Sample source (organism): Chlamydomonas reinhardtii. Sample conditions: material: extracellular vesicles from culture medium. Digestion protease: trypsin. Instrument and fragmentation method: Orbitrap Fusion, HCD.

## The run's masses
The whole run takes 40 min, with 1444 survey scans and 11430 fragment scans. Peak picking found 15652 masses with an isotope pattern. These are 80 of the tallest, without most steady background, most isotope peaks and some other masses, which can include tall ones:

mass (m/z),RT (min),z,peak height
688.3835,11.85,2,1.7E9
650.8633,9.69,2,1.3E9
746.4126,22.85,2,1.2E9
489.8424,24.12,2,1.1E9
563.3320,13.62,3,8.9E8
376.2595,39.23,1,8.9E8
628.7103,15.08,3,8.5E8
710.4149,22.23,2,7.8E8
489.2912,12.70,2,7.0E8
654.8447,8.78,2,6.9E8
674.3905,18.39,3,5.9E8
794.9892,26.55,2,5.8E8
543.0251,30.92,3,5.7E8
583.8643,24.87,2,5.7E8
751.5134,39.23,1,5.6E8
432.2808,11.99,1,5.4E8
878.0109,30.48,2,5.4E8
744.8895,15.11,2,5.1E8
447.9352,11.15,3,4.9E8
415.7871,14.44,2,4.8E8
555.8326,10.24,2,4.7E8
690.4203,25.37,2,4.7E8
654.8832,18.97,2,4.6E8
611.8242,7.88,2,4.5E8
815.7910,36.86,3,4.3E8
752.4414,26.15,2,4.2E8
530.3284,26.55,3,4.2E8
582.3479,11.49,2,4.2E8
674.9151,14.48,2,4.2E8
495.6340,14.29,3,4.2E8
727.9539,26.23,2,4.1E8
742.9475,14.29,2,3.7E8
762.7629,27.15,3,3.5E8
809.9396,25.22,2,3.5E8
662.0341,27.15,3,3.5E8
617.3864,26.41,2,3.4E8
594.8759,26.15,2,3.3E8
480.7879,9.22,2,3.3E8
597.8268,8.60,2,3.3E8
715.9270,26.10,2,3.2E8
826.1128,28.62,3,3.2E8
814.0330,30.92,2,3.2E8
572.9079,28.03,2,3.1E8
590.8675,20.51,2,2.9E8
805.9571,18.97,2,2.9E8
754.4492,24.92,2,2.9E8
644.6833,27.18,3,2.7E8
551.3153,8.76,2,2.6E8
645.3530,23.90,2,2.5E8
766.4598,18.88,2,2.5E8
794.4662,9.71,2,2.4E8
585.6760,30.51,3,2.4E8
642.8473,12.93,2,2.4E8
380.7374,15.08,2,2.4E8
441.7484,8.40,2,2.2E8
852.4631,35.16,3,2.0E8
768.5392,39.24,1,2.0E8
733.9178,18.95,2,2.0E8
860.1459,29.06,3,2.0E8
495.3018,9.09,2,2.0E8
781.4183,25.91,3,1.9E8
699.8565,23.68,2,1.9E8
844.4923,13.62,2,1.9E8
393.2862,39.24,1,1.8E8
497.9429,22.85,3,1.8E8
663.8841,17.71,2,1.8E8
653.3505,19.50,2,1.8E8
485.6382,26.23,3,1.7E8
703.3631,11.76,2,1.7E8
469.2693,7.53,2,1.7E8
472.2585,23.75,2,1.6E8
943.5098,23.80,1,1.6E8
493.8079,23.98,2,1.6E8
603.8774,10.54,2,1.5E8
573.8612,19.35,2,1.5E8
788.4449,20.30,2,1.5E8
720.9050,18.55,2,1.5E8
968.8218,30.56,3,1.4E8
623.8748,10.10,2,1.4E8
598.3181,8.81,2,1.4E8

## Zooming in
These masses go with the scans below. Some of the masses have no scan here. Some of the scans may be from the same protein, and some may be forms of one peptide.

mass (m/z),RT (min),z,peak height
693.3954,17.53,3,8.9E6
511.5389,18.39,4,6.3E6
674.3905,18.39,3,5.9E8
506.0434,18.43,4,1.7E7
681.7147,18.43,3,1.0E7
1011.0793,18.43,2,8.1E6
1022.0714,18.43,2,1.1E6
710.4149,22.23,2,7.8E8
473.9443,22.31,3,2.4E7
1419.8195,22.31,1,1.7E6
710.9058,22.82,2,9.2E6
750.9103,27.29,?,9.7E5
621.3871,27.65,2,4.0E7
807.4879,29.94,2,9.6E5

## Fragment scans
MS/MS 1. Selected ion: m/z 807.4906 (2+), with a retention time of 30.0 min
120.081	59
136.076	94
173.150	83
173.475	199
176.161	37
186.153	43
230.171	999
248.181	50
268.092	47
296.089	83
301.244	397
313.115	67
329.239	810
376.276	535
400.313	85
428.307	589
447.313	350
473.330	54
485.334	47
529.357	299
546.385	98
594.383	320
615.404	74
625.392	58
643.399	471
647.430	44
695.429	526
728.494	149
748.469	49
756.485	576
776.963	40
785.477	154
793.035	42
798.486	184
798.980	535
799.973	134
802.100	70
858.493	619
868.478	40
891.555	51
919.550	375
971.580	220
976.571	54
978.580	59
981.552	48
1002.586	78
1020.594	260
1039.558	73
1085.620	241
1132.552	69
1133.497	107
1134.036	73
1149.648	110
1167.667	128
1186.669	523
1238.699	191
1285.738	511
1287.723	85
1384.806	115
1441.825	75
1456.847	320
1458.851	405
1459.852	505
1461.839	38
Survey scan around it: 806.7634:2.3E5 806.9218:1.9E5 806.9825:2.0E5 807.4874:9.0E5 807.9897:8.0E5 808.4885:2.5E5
Best hit: (+229.16)-VVTNLYTFAK(+229.16) 0.99
Peak annotations:
120.081	59	imm. F
136.076	94	imm. Y
173.150	83	?
173.475	199	?
176.161	37	?
186.153	43	?
230.171	999	cleaved tag
248.181	50	?
268.092	47	?
296.089	83	?
301.244	397	a1
313.115	67	?
329.239	810	b1
376.276	535	y1
400.313	85	a2
428.307	589	b2
447.313	350	y2
473.330	54	?
485.334	47	?
529.357	299	b3
546.385	98	?
594.383	320	y3
615.404	74	a4
625.392	58	b4-H2O
643.399	471	b4
647.430	44	?
695.429	526	y4
728.494	149	?
748.469	49	?
756.485	576	b5
776.963	40	?
785.477	154	?
793.035	42	?
798.486	184	parent-H2O^2+
798.980	535	parent-NH3^2+
799.973	134	?
802.100	70	?
858.493	619	y5
868.478	40	?
891.555	51	a6
919.550	375	b6
971.580	220	y6
976.571	54	?
978.580	59	?
981.552	48	?
1002.586	78	b7-H2O
1020.594	260	b7
1039.558	73	?
1085.620	241	y7
1132.552	69	?
1133.497	107	?
1134.036	73	?
1149.648	110	b8-H2O
1167.667	128	b8
1186.669	523	y8
1238.699	191	b9
1285.738	511	y9
1287.723	85	?
1384.806	115	?
1441.825	75	?
1456.847	320	?
1458.851	405	?
1459.852	505	?
1461.839	38	?

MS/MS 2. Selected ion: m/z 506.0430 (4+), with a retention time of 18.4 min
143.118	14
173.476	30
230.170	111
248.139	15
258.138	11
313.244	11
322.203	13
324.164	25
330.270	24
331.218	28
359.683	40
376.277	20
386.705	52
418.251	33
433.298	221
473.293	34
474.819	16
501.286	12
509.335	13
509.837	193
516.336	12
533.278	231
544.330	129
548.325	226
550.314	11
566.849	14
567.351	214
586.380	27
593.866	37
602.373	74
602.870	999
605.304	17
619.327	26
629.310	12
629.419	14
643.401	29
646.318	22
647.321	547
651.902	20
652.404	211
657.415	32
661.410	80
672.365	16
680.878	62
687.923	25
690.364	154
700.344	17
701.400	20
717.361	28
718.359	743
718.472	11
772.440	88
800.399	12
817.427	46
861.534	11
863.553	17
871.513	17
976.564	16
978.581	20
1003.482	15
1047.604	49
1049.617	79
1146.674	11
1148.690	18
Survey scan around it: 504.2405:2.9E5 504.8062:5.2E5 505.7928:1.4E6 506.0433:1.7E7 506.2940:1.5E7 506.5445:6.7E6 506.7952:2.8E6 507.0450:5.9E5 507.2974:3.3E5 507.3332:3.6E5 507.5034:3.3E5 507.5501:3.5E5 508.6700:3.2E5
Best hit: (+229.16)-TSDNAVADK(+229.16)IDGK(+229.16) 0.99
Peak annotations:
143.118	14	?
173.476	30	?
230.170	111	cleaved tag
248.139	15	?
258.138	11	?
313.244	11	?
322.203	13	y4-H2O^2+
324.164	25	?
330.270	24	?
331.218	28	b1
359.683	40	?
376.277	20	y1
386.705	52	?
418.251	33	b2
433.298	221	y2
473.293	34	internal DK(+229.16)
474.819	16	?
501.286	12	?
509.335	13	?
509.837	193	y5^2+
516.336	12	?
533.278	231	b3
544.330	129	internal ADK(+229.16)
548.325	226	y3
550.314	11	?
566.849	14	?
567.351	214	y6^2+
586.380	27	internal DK(+229.16)I
593.866	37	y7-H2O^2+
602.373	74	?
602.870	999	y7^2+
605.304	17	?
619.327	26	a4
629.310	12	b4-H2O
629.419	14	?
643.401	29	y4-H2O
646.318	22	?
647.321	547	b4
651.902	20	?
652.404	211	y8^2+
657.415	32	internal ADK(+229.16)I
661.410	80	y4
672.365	16	b9-NH3^2+
680.878	62	b9^2+
687.923	25	y9^2+
690.364	154	a5
700.344	17	b5-H2O
701.400	20	internal DK(+229.16)ID
717.361	28	?
718.359	743	b5
718.472	11	?
772.440	88	?
800.399	12	b6-NH3
817.427	46	b6
861.534	11	?
863.553	17	?
871.513	17	?
976.564	16	?
978.581	20	?
1003.482	15	b8
1047.604	49	?
1049.617	79	?
1146.674	11	?
1148.690	18	?

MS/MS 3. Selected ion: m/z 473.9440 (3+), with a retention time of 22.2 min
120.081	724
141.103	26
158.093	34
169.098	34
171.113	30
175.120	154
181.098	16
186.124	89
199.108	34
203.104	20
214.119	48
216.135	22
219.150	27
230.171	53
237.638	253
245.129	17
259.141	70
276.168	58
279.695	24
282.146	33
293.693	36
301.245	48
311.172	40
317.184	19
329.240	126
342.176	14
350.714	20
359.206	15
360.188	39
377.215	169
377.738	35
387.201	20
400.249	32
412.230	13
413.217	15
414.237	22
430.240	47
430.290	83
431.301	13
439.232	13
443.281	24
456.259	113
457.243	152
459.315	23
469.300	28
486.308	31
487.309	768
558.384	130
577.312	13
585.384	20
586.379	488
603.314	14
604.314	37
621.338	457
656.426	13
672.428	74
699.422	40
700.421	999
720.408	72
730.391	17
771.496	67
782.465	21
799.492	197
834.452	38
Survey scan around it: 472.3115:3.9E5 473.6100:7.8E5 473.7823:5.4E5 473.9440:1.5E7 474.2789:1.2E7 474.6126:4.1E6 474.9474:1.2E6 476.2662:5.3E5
Best hit: (+229.16)-VTGVNVFPTTR 0.99
Peak annotations:
120.081	724	imm. F
141.103	26	?
158.093	34	y1-NH3
169.098	34	?
171.113	30	internal PT-CO
175.120	154	y1
181.098	16	internal PT-H2O
186.124	89	internal VN-CO
199.108	34	internal PT
203.104	20	internal TT
214.119	48	internal VN
216.135	22	?
219.150	27	?
230.171	53	cleaved tag
237.638	253	y4^2+
245.129	17	internal FP
259.141	70	y2-NH3
276.168	58	y2
279.695	24	?
282.146	33	?
293.693	36	?
301.245	48	a1
311.172	40	y5^2+
317.184	19	?
329.240	126	b1
342.176	14	?
350.714	20	?
359.206	15	y3-H2O
360.188	39	y3-NH3
377.215	169	y3
377.738	35	?
387.201	20	?
400.249	32	?
412.230	13	?
413.217	15	?
414.237	22	?
430.240	47	?
430.290	83	b2
431.301	13	?
439.232	13	?
443.281	24	?
456.259	113	y4-H2O
457.243	152	y4-NH3
459.315	23	a3
469.300	28	b3-H2O
486.308	31	?
487.309	768	b3
558.384	130	a4
577.312	13	?
585.384	20	?
586.379	488	b4
603.314	14	?
604.314	37	y5-NH3
621.338	457	y5
656.426	13	?
672.428	74	a5
699.422	40	?
700.421	999	b5
720.408	72	y6
730.391	17	?
771.496	67	a6
782.465	21	b6-NH3
799.492	197	b6
834.452	38	y7

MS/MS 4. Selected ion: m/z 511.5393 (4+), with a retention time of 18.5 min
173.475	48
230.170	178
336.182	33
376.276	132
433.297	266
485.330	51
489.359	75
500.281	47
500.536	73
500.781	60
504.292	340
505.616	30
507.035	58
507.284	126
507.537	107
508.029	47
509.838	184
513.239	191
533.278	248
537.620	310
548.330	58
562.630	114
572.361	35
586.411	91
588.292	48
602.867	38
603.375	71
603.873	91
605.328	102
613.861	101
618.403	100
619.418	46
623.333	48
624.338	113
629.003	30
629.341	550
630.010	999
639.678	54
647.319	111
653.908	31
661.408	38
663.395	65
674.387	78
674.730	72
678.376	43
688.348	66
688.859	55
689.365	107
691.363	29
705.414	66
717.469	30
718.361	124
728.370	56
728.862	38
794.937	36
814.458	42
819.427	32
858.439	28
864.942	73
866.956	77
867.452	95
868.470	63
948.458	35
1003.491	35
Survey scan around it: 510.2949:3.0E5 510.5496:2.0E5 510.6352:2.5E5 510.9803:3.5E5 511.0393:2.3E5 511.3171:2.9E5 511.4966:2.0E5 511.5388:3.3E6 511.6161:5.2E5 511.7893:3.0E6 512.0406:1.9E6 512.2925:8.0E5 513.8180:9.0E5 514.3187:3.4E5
Relative to scan 2, the neutral mass is about 21.99 Da heavier. The peaks in common include scan 2's b3, b4, b5, y1, y2, y3, y4 and y5^2+. Shifted by that mass, divided by the ion's charge: scan 2's y7^2+ to 613.861, y8^2+ to 663.395.
Best hit: (+229.16)-TSDNAVADK(+229.16)IDGK(+229.16) with a sodium ion in place of a proton (+21.982 Da); the site is not settled 0.90
Peak annotations:
173.475	48	?
230.170	178	cleaved tag
336.182	33	?
376.276	132	y1
433.297	266	y2
485.330	51	?
489.359	75	?
500.281	47	?
500.536	73	?
500.781	60	?
504.292	340	y10^3+
505.616	30	?
507.035	58	parent-H2O^4+
507.284	126	parent-NH3^4+
507.537	107	parent-NH3^4+ isotope
508.029	47	?
509.838	184	y5^2+
513.239	191	?
533.278	248	b3
537.620	310	?
548.330	58	y3
562.630	114	?
572.361	35	?
586.411	91	?
588.292	48	?
602.867	38	?
603.375	71	?
603.873	91	?
605.328	102	?
613.861	101	y7^2+
618.403	100	?
619.418	46	?
623.333	48	?
624.338	113	?
629.003	30	?
629.341	550	?
630.010	999	?
639.678	54	?
647.319	111	b4
653.908	31	?
661.408	38	y4
663.395	65	y8^2+
674.387	78	?
674.730	72	?
678.376	43	?
688.348	66	?
688.859	55	?
689.365	107	?
691.363	29	?
705.414	66	?
717.469	30	?
718.361	124	b5
728.370	56	?
728.862	38	?
794.937	36	?
814.458	42	?
819.427	32	?
858.439	28	?
864.942	73	?
866.956	77	?
867.452	95	?
868.470	63	?
948.458	35	?
1003.491	35	?

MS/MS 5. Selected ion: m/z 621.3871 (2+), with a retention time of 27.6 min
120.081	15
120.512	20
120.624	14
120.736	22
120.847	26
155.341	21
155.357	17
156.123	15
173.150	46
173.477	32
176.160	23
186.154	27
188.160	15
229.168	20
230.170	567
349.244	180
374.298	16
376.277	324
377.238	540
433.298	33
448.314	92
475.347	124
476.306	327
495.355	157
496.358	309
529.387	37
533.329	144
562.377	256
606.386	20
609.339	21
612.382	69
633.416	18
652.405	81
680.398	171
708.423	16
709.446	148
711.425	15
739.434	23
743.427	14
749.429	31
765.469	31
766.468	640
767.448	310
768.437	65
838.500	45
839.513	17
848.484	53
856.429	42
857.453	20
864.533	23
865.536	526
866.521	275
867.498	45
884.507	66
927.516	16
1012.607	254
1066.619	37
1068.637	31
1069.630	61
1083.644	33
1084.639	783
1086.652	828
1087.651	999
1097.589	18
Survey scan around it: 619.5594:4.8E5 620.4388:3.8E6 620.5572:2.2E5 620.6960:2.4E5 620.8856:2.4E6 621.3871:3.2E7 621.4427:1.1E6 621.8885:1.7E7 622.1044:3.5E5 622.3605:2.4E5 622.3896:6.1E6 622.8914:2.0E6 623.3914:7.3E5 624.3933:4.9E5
Best hit: (+229.16)-FVGFSVK(+229.16) 0.99
Peak annotations:
120.081	15	imm. F
120.512	20	?
120.624	14	?
120.736	22	?
120.847	26	?
155.341	21	?
155.357	17	?
156.123	15	?
173.150	46	?
173.477	32	?
176.160	23	?
186.154	27	?
188.160	15	?
229.168	20	?
230.170	567	cleaved tag
349.244	180	a1
374.298	16	?
376.277	324	y1
377.238	540	b1
433.298	33	?
448.314	92	a2
475.347	124	y2
476.306	327	b2
495.355	157	?
496.358	309	?
529.387	37	?
533.329	144	b3
562.377	256	y3
606.386	20	?
609.339	21	?
612.382	69	parent-H2O^2+
633.416	18	?
652.405	81	a4
680.398	171	b4
708.423	16	?
709.446	148	y4
711.425	15	?
739.434	23	?
743.427	14	?
749.429	31	?
765.469	31	?
766.468	640	y5
767.448	310	?
768.437	65	?
838.500	45	?
839.513	17	?
848.484	53	b6-H2O
856.429	42	?
857.453	20	?
864.533	23	?
865.536	526	y6
866.521	275	?
867.498	45	?
884.507	66	?
927.516	16	?
1012.607	254	?
1066.619	37	?
1068.637	31	?
1069.630	61	?
1083.644	33	?
1084.639	783	?
1086.652	828	?
1087.651	999	?
1097.589	18	?

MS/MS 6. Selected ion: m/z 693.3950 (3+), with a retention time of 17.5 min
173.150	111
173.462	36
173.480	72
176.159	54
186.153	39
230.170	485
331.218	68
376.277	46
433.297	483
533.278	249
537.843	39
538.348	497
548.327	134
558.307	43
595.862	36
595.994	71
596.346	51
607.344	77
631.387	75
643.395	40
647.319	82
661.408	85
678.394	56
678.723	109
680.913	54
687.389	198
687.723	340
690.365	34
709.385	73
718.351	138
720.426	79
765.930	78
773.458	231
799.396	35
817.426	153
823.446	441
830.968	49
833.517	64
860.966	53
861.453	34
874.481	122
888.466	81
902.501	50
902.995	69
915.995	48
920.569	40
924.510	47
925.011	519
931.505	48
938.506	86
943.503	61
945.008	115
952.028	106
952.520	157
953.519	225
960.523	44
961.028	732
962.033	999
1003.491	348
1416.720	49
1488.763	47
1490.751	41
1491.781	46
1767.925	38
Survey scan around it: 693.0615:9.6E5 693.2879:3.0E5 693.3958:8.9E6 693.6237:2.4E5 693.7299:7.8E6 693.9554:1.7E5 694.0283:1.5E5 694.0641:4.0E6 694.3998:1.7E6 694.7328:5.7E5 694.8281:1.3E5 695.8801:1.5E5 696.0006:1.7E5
Compared with scan 2, this peptide measures about 57.02 Da heavier. Shared peaks include that scan's b3, b4, b5, b6, y1, y2, y3 and y4. Moved by the same mass, divided by the ion's charge: that scan's b9^2+ to 709.385, y6^2+ to 595.862, y7^2+ to 631.387, y8^2+ to 680.913.
Best hit: (+229.16)-TSDNAVAD(+57.02)K(+229.16)IDGK(+229.16) 0.70 or other 0.30
Peak annotations:
173.150	111	?
173.462	36	?
173.480	72	?
176.159	54	?
186.153	39	?
230.170	485	cleaved tag
331.218	68	b1
376.277	46	y1
433.297	483	y2
533.278	249	b3
537.843	39	?
538.348	497	?
548.327	134	y3
558.307	43	?
595.862	36	y6^2+
595.994	71	?
596.346	51	?
607.344	77	?
631.387	75	y7^2+
643.395	40	y4-H2O
647.319	82	b4
661.408	85	y4
678.394	56	?
678.723	109	?
680.913	54	y8^2+
687.389	198	parent-H2O^3+
687.723	340	parent-NH3^3+
690.365	34	a5
709.385	73	b9^2+
718.351	138	b5
720.426	79	?
765.930	78	b10^2+
773.458	231	y10^2+
799.396	35	?
817.426	153	b6
823.446	441	b11^2+
830.968	49	y11^2+
833.517	64	?
860.966	53	?
861.453	34	?
874.481	122	y12^2+
888.466	81	b7
902.501	50	?
902.995	69	?
915.995	48	?
920.569	40	?
924.510	47	?
925.011	519	?
931.505	48	?
938.506	86	?
943.503	61	?
945.008	115	?
952.028	106	?
952.520	157	?
953.519	225	?
960.523	44	?
961.028	732	?
962.033	999	?
1003.491	348	?
1416.720	49	?
1488.763	47	?
1490.751	41	?
1491.781	46	?
1767.925	38	?

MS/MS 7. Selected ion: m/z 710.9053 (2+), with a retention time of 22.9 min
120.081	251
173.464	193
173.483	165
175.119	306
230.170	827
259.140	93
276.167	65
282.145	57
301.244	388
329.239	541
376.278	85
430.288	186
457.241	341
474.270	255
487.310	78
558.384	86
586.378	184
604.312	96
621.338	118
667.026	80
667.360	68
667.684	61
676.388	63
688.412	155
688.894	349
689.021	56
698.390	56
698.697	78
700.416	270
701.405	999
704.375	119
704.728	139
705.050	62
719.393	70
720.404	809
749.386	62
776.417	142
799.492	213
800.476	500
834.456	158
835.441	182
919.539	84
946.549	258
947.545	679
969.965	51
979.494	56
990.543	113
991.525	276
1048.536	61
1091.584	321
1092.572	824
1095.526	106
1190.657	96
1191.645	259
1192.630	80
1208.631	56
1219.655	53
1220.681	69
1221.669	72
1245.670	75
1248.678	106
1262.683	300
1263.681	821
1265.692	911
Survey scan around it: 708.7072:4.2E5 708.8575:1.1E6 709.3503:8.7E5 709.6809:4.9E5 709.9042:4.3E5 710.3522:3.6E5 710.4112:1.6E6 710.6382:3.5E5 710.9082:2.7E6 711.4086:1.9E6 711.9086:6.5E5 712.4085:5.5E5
Compared with scan 3, this peptide measures about 0.99 Da heavier. Recurring here: scan 3's b1, b2, b3, b4, y1, y2, y5 and y6. Shifted by that mass: that scan's b5 to 701.405, b6 to 800.476, y7 to 835.441.
Best hit: (+229.16)-VTGVN(+0.98)VFPTTR 0.99
Peak annotations:
120.081	251	imm. F
173.464	193	?
173.483	165	?
175.119	306	y1
230.170	827	cleaved tag
259.140	93	y2-NH3
276.167	65	y2
282.145	57	?
301.244	388	a1
329.239	541	b1
376.278	85	?
430.288	186	b2
457.241	341	y4-NH3
474.270	255	y4
487.310	78	b3
558.384	86	a4
586.378	184	b4
604.312	96	y5-NH3
621.338	118	y5
667.026	80	?
667.360	68	?
667.684	61	?
676.388	63	?
688.412	155	?
688.894	349	?
689.021	56	?
698.390	56	?
698.697	78	?
700.416	270	?
701.405	999	b5
704.375	119	?
704.728	139	?
705.050	62	?
719.393	70	?
720.404	809	y6
749.386	62	?
776.417	142	?
799.492	213	?
800.476	500	b6
834.456	158	?
835.441	182	y7
919.539	84	?
946.549	258	?
947.545	679	b7
969.965	51	?
979.494	56	?
990.543	113	?
991.525	276	y9
1048.536	61	?
1091.584	321	?
1092.572	824	y10
1095.526	106	?
1190.657	96	?
1191.645	259	?
1192.630	80	?
1208.631	56	?
1219.655	53	?
1220.681	69	?
1221.669	72	?
1245.670	75	?
1248.678	106	?
1262.683	300	?
1263.681	821	?
1265.692	911	?

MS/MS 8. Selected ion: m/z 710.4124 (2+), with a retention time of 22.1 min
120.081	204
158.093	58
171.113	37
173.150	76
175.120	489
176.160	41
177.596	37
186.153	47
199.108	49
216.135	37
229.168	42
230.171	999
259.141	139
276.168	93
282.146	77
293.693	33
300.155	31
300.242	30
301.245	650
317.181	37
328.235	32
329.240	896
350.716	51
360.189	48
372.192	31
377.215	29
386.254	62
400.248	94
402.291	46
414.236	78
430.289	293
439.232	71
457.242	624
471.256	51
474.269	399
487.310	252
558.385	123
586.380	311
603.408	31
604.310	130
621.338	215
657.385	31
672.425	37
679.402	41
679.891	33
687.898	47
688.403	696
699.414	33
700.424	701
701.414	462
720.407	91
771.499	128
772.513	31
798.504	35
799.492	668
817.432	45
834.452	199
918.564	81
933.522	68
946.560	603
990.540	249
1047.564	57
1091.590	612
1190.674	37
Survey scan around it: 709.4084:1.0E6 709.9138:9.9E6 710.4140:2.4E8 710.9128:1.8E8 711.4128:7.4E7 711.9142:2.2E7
The same neutral mass as scan 3, in a different charge state and at about the same time. Shared peaks include scan 3's b5, b6, y1, y2, y3, y5, y6 and y7.
Best hit: (+229.16)-VTGVNVFPTTR 0.99
Peak annotations:
120.081	204	imm. F
158.093	58	y1-NH3
171.113	37	internal PT-CO
173.150	76	?
175.120	489	y1
176.160	41	?
177.596	37	?
186.153	47	?
199.108	49	internal PT
216.135	37	?
229.168	42	?
230.171	999	cleaved tag
259.141	139	y2-NH3
276.168	93	y2
282.146	77	internal PTT-H2O
293.693	33	?
300.155	31	internal PTT
300.242	30	?
301.245	650	a1
317.181	37	?
328.235	32	?
329.240	896	b1
350.716	51	?
360.189	48	y3-NH3
372.192	31	internal TGVN
377.215	29	y3
386.254	62	?
400.248	94	?
402.291	46	a2
414.236	78	?
430.289	293	b2
439.232	71	?
457.242	624	y4-NH3
471.256	51	?
474.269	399	y4
487.310	252	b3
558.385	123	a4
586.380	311	b4
603.408	31	?
604.310	130	y5-NH3
621.338	215	y5
657.385	31	?
672.425	37	a5
679.402	41	?
679.891	33	?
687.898	47	?
688.403	696	?
699.414	33	?
700.424	701	b5
701.414	462	parent-H2O^2+
720.407	91	y6
771.499	128	a6
772.513	31	?
798.504	35	?
799.492	668	b6
817.432	45	?
834.452	199	y7
918.564	81	a7
933.522	68	y8
946.560	603	b7
990.540	249	y9
1047.564	57	?
1091.590	612	y10
1190.674	37	?

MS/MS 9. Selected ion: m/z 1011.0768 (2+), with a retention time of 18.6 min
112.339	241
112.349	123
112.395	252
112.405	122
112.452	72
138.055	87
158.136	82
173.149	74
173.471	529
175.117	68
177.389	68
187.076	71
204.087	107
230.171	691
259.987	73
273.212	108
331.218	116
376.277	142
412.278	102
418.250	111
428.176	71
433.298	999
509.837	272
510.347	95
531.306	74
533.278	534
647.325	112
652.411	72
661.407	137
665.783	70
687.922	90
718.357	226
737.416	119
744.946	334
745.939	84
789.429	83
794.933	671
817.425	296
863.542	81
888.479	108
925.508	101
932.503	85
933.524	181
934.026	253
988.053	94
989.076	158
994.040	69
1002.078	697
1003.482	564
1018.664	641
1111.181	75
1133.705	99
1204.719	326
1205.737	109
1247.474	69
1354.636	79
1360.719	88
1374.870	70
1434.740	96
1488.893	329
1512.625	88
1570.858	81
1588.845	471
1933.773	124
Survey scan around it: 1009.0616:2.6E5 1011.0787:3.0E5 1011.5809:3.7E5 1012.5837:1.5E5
The same neutral mass as scan 2, in a different charge state and at about the same time. Shared peaks include scan 2's b5, b6, b8, y1, y2, y4, y8^2+ and y9^2+.
Best hit: (+229.16)-TSDNAVADK(+229.16)IDGK(+229.16) 0.99
Peak annotations:
112.339	241	?
112.349	123	?
112.395	252	?
112.405	122	?
112.452	72	?
138.055	87	?
158.136	82	?
173.149	74	?
173.471	529	?
175.117	68	?
177.389	68	?
187.076	71	?
204.087	107	?
230.171	691	cleaved tag
259.987	73	?
273.212	108	?
331.218	116	b1
376.277	142	y1
412.278	102	?
418.250	111	b2
428.176	71	?
433.298	999	y2
509.837	272	?
510.347	95	?
531.306	74	y3-NH3
533.278	534	b3
647.325	112	b4
652.411	72	y8^2+
661.407	137	y4
665.783	70	?
687.922	90	y9^2+
718.357	226	b5
737.416	119	b10^2+
744.946	334	y10^2+
745.939	84	?
789.429	83	a6
794.933	671	b11^2+
817.425	296	b6
863.542	81	?
888.479	108	?
925.508	101	?
932.503	85	?
933.524	181	?
934.026	253	?
988.053	94	?
989.076	158	?
994.040	69	?
1002.078	697	parent-H2O^2+
1003.482	564	b8
1018.664	641	y5
1111.181	75	?
1133.705	99	y6
1204.719	326	y7
1205.737	109	?
1247.474	69	?
1354.636	79	?
1360.719	88	?
1374.870	70	?
1434.740	96	?
1488.893	329	y10
1512.625	88	?
1570.858	81	b11-H2O
1588.845	471	b11
1933.773	124	?

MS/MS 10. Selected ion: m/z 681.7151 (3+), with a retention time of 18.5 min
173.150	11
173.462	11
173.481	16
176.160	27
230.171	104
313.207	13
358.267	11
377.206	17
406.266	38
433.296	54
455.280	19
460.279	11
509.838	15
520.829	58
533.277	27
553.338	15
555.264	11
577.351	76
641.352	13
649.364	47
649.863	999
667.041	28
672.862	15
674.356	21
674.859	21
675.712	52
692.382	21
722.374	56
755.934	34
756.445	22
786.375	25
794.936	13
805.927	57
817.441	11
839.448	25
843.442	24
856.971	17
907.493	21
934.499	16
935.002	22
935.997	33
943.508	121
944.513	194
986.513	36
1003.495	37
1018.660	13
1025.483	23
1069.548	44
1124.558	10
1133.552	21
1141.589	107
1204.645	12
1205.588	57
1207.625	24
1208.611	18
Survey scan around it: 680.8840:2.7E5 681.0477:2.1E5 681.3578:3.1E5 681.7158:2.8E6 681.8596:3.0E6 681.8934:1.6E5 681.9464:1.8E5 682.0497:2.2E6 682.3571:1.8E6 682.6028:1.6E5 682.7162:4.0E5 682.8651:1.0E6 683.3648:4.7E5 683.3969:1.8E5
Best hit: (+229.16)-TSDNAVADK(+229.16)IDGK(+229.16) and a sodium ion in place of a proton (+21.982 Da), position not fixed by the fragments 0.35 or other 0.65
Peak annotations:
173.150	11	?
173.462	11	?
173.481	16	?
176.160	27	?
230.171	104	cleaved tag
313.207	13	?
358.267	11	y1-H2O
377.206	17	?
406.266	38	?
433.296	54	y2
455.280	19	?
460.279	11	?
509.838	15	y5^2+
520.829	58	?
533.277	27	b3
553.338	15	?
555.264	11	?
577.351	76	?
641.352	13	?
649.364	47	?
649.863	999	?
667.041	28	?
672.862	15	?
674.356	21	?
674.859	21	?
675.712	52	parent-H2O^3+
692.382	21	?
722.374	56	?
755.934	34	y10^2+
756.445	22	?
786.375	25	?
794.936	13	?
805.927	57	b11^2+
817.441	11	b6
839.448	25	?
843.442	24	?
856.971	17	y12^2+
907.493	21	?
934.499	16	?
935.002	22	?
935.997	33	?
943.508	121	?
944.513	194	?
986.513	36	?
1003.495	37	?
1018.660	13	y5
1025.483	23	b8
1069.548	44	?
1124.558	10	?
1133.552	21	?
1141.589	107	?
1204.645	12	?
1205.588	57	?
1207.625	24	?
1208.611	18	?

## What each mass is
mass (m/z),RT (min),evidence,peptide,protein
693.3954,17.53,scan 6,(+229.16)-TSDNAVAD(+57.02)K(+229.16)IDGK(+229.16) (uncertain),"Flagellar associated protein (A0A2K3E0J7), if the peptide is right"
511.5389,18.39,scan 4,(+229.16)-TSDNAVADK(+229.16)IDGK(+229.16) with a sodium ion in place of a proton (+21.982 Da) (unlocalised),Flagellar associated protein (A0A2K3E0J7)
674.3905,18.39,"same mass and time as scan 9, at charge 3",(+229.16)-TSDNAVADK(+229.16)IDGK(+229.16),Flagellar associated protein (A0A2K3E0J7)
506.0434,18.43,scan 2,(+229.16)-TSDNAVADK(+229.16)IDGK(+229.16),Flagellar associated protein (A0A2K3E0J7)
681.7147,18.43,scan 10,"(+229.16)-TSDNAVADK(+229.16)IDGK(+229.16), carrying a sodium ion in place of a proton (+21.982 Da) at an undetermined site (only a guess)","Flagellar associated protein (A0A2K3E0J7), if the peptide is right"
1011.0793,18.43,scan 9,(+229.16)-TSDNAVADK(+229.16)IDGK(+229.16),Flagellar associated protein (A0A2K3E0J7)
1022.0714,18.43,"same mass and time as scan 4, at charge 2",(+229.16)-TSDNAVADK(+229.16)IDGK(+229.16) + a sodium ion in place of a proton (+21.982 Da) (site open),Flagellar associated protein (A0A2K3E0J7)
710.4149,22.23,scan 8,(+229.16)-VTGVNVFPTTR,Flagellar associated protein (A0A2K3E0J7)
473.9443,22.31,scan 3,(+229.16)-VTGVNVFPTTR,Flagellar associated protein (A0A2K3E0J7)
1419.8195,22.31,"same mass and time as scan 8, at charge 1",(+229.16)-VTGVNVFPTTR,Flagellar associated protein (A0A2K3E0J7)
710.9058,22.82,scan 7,(+229.16)-VTGVN(+0.98)VFPTTR,Flagellar associated protein (A0A2K3E0J7)
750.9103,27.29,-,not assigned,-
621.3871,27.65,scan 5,(+229.16)-FVGFSVK(+229.16),Flagellar associated protein (A0A2K3E0J7)
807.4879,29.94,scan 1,(+229.16)-VVTNLYTFAK(+229.16),Flagellar associated protein (A0A2K3E0J7)

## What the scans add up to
- Scans 1, 2, 3, 4, 5, 7, 8 and 9: 4 peptides of Flagellar associated protein (CHLRE_02g081050v5, A0A2K3E0J7). These scans cover residues 37-47, 79-88 and 165-184 of its 529 residues. Scans 6 and 10 may belong here too.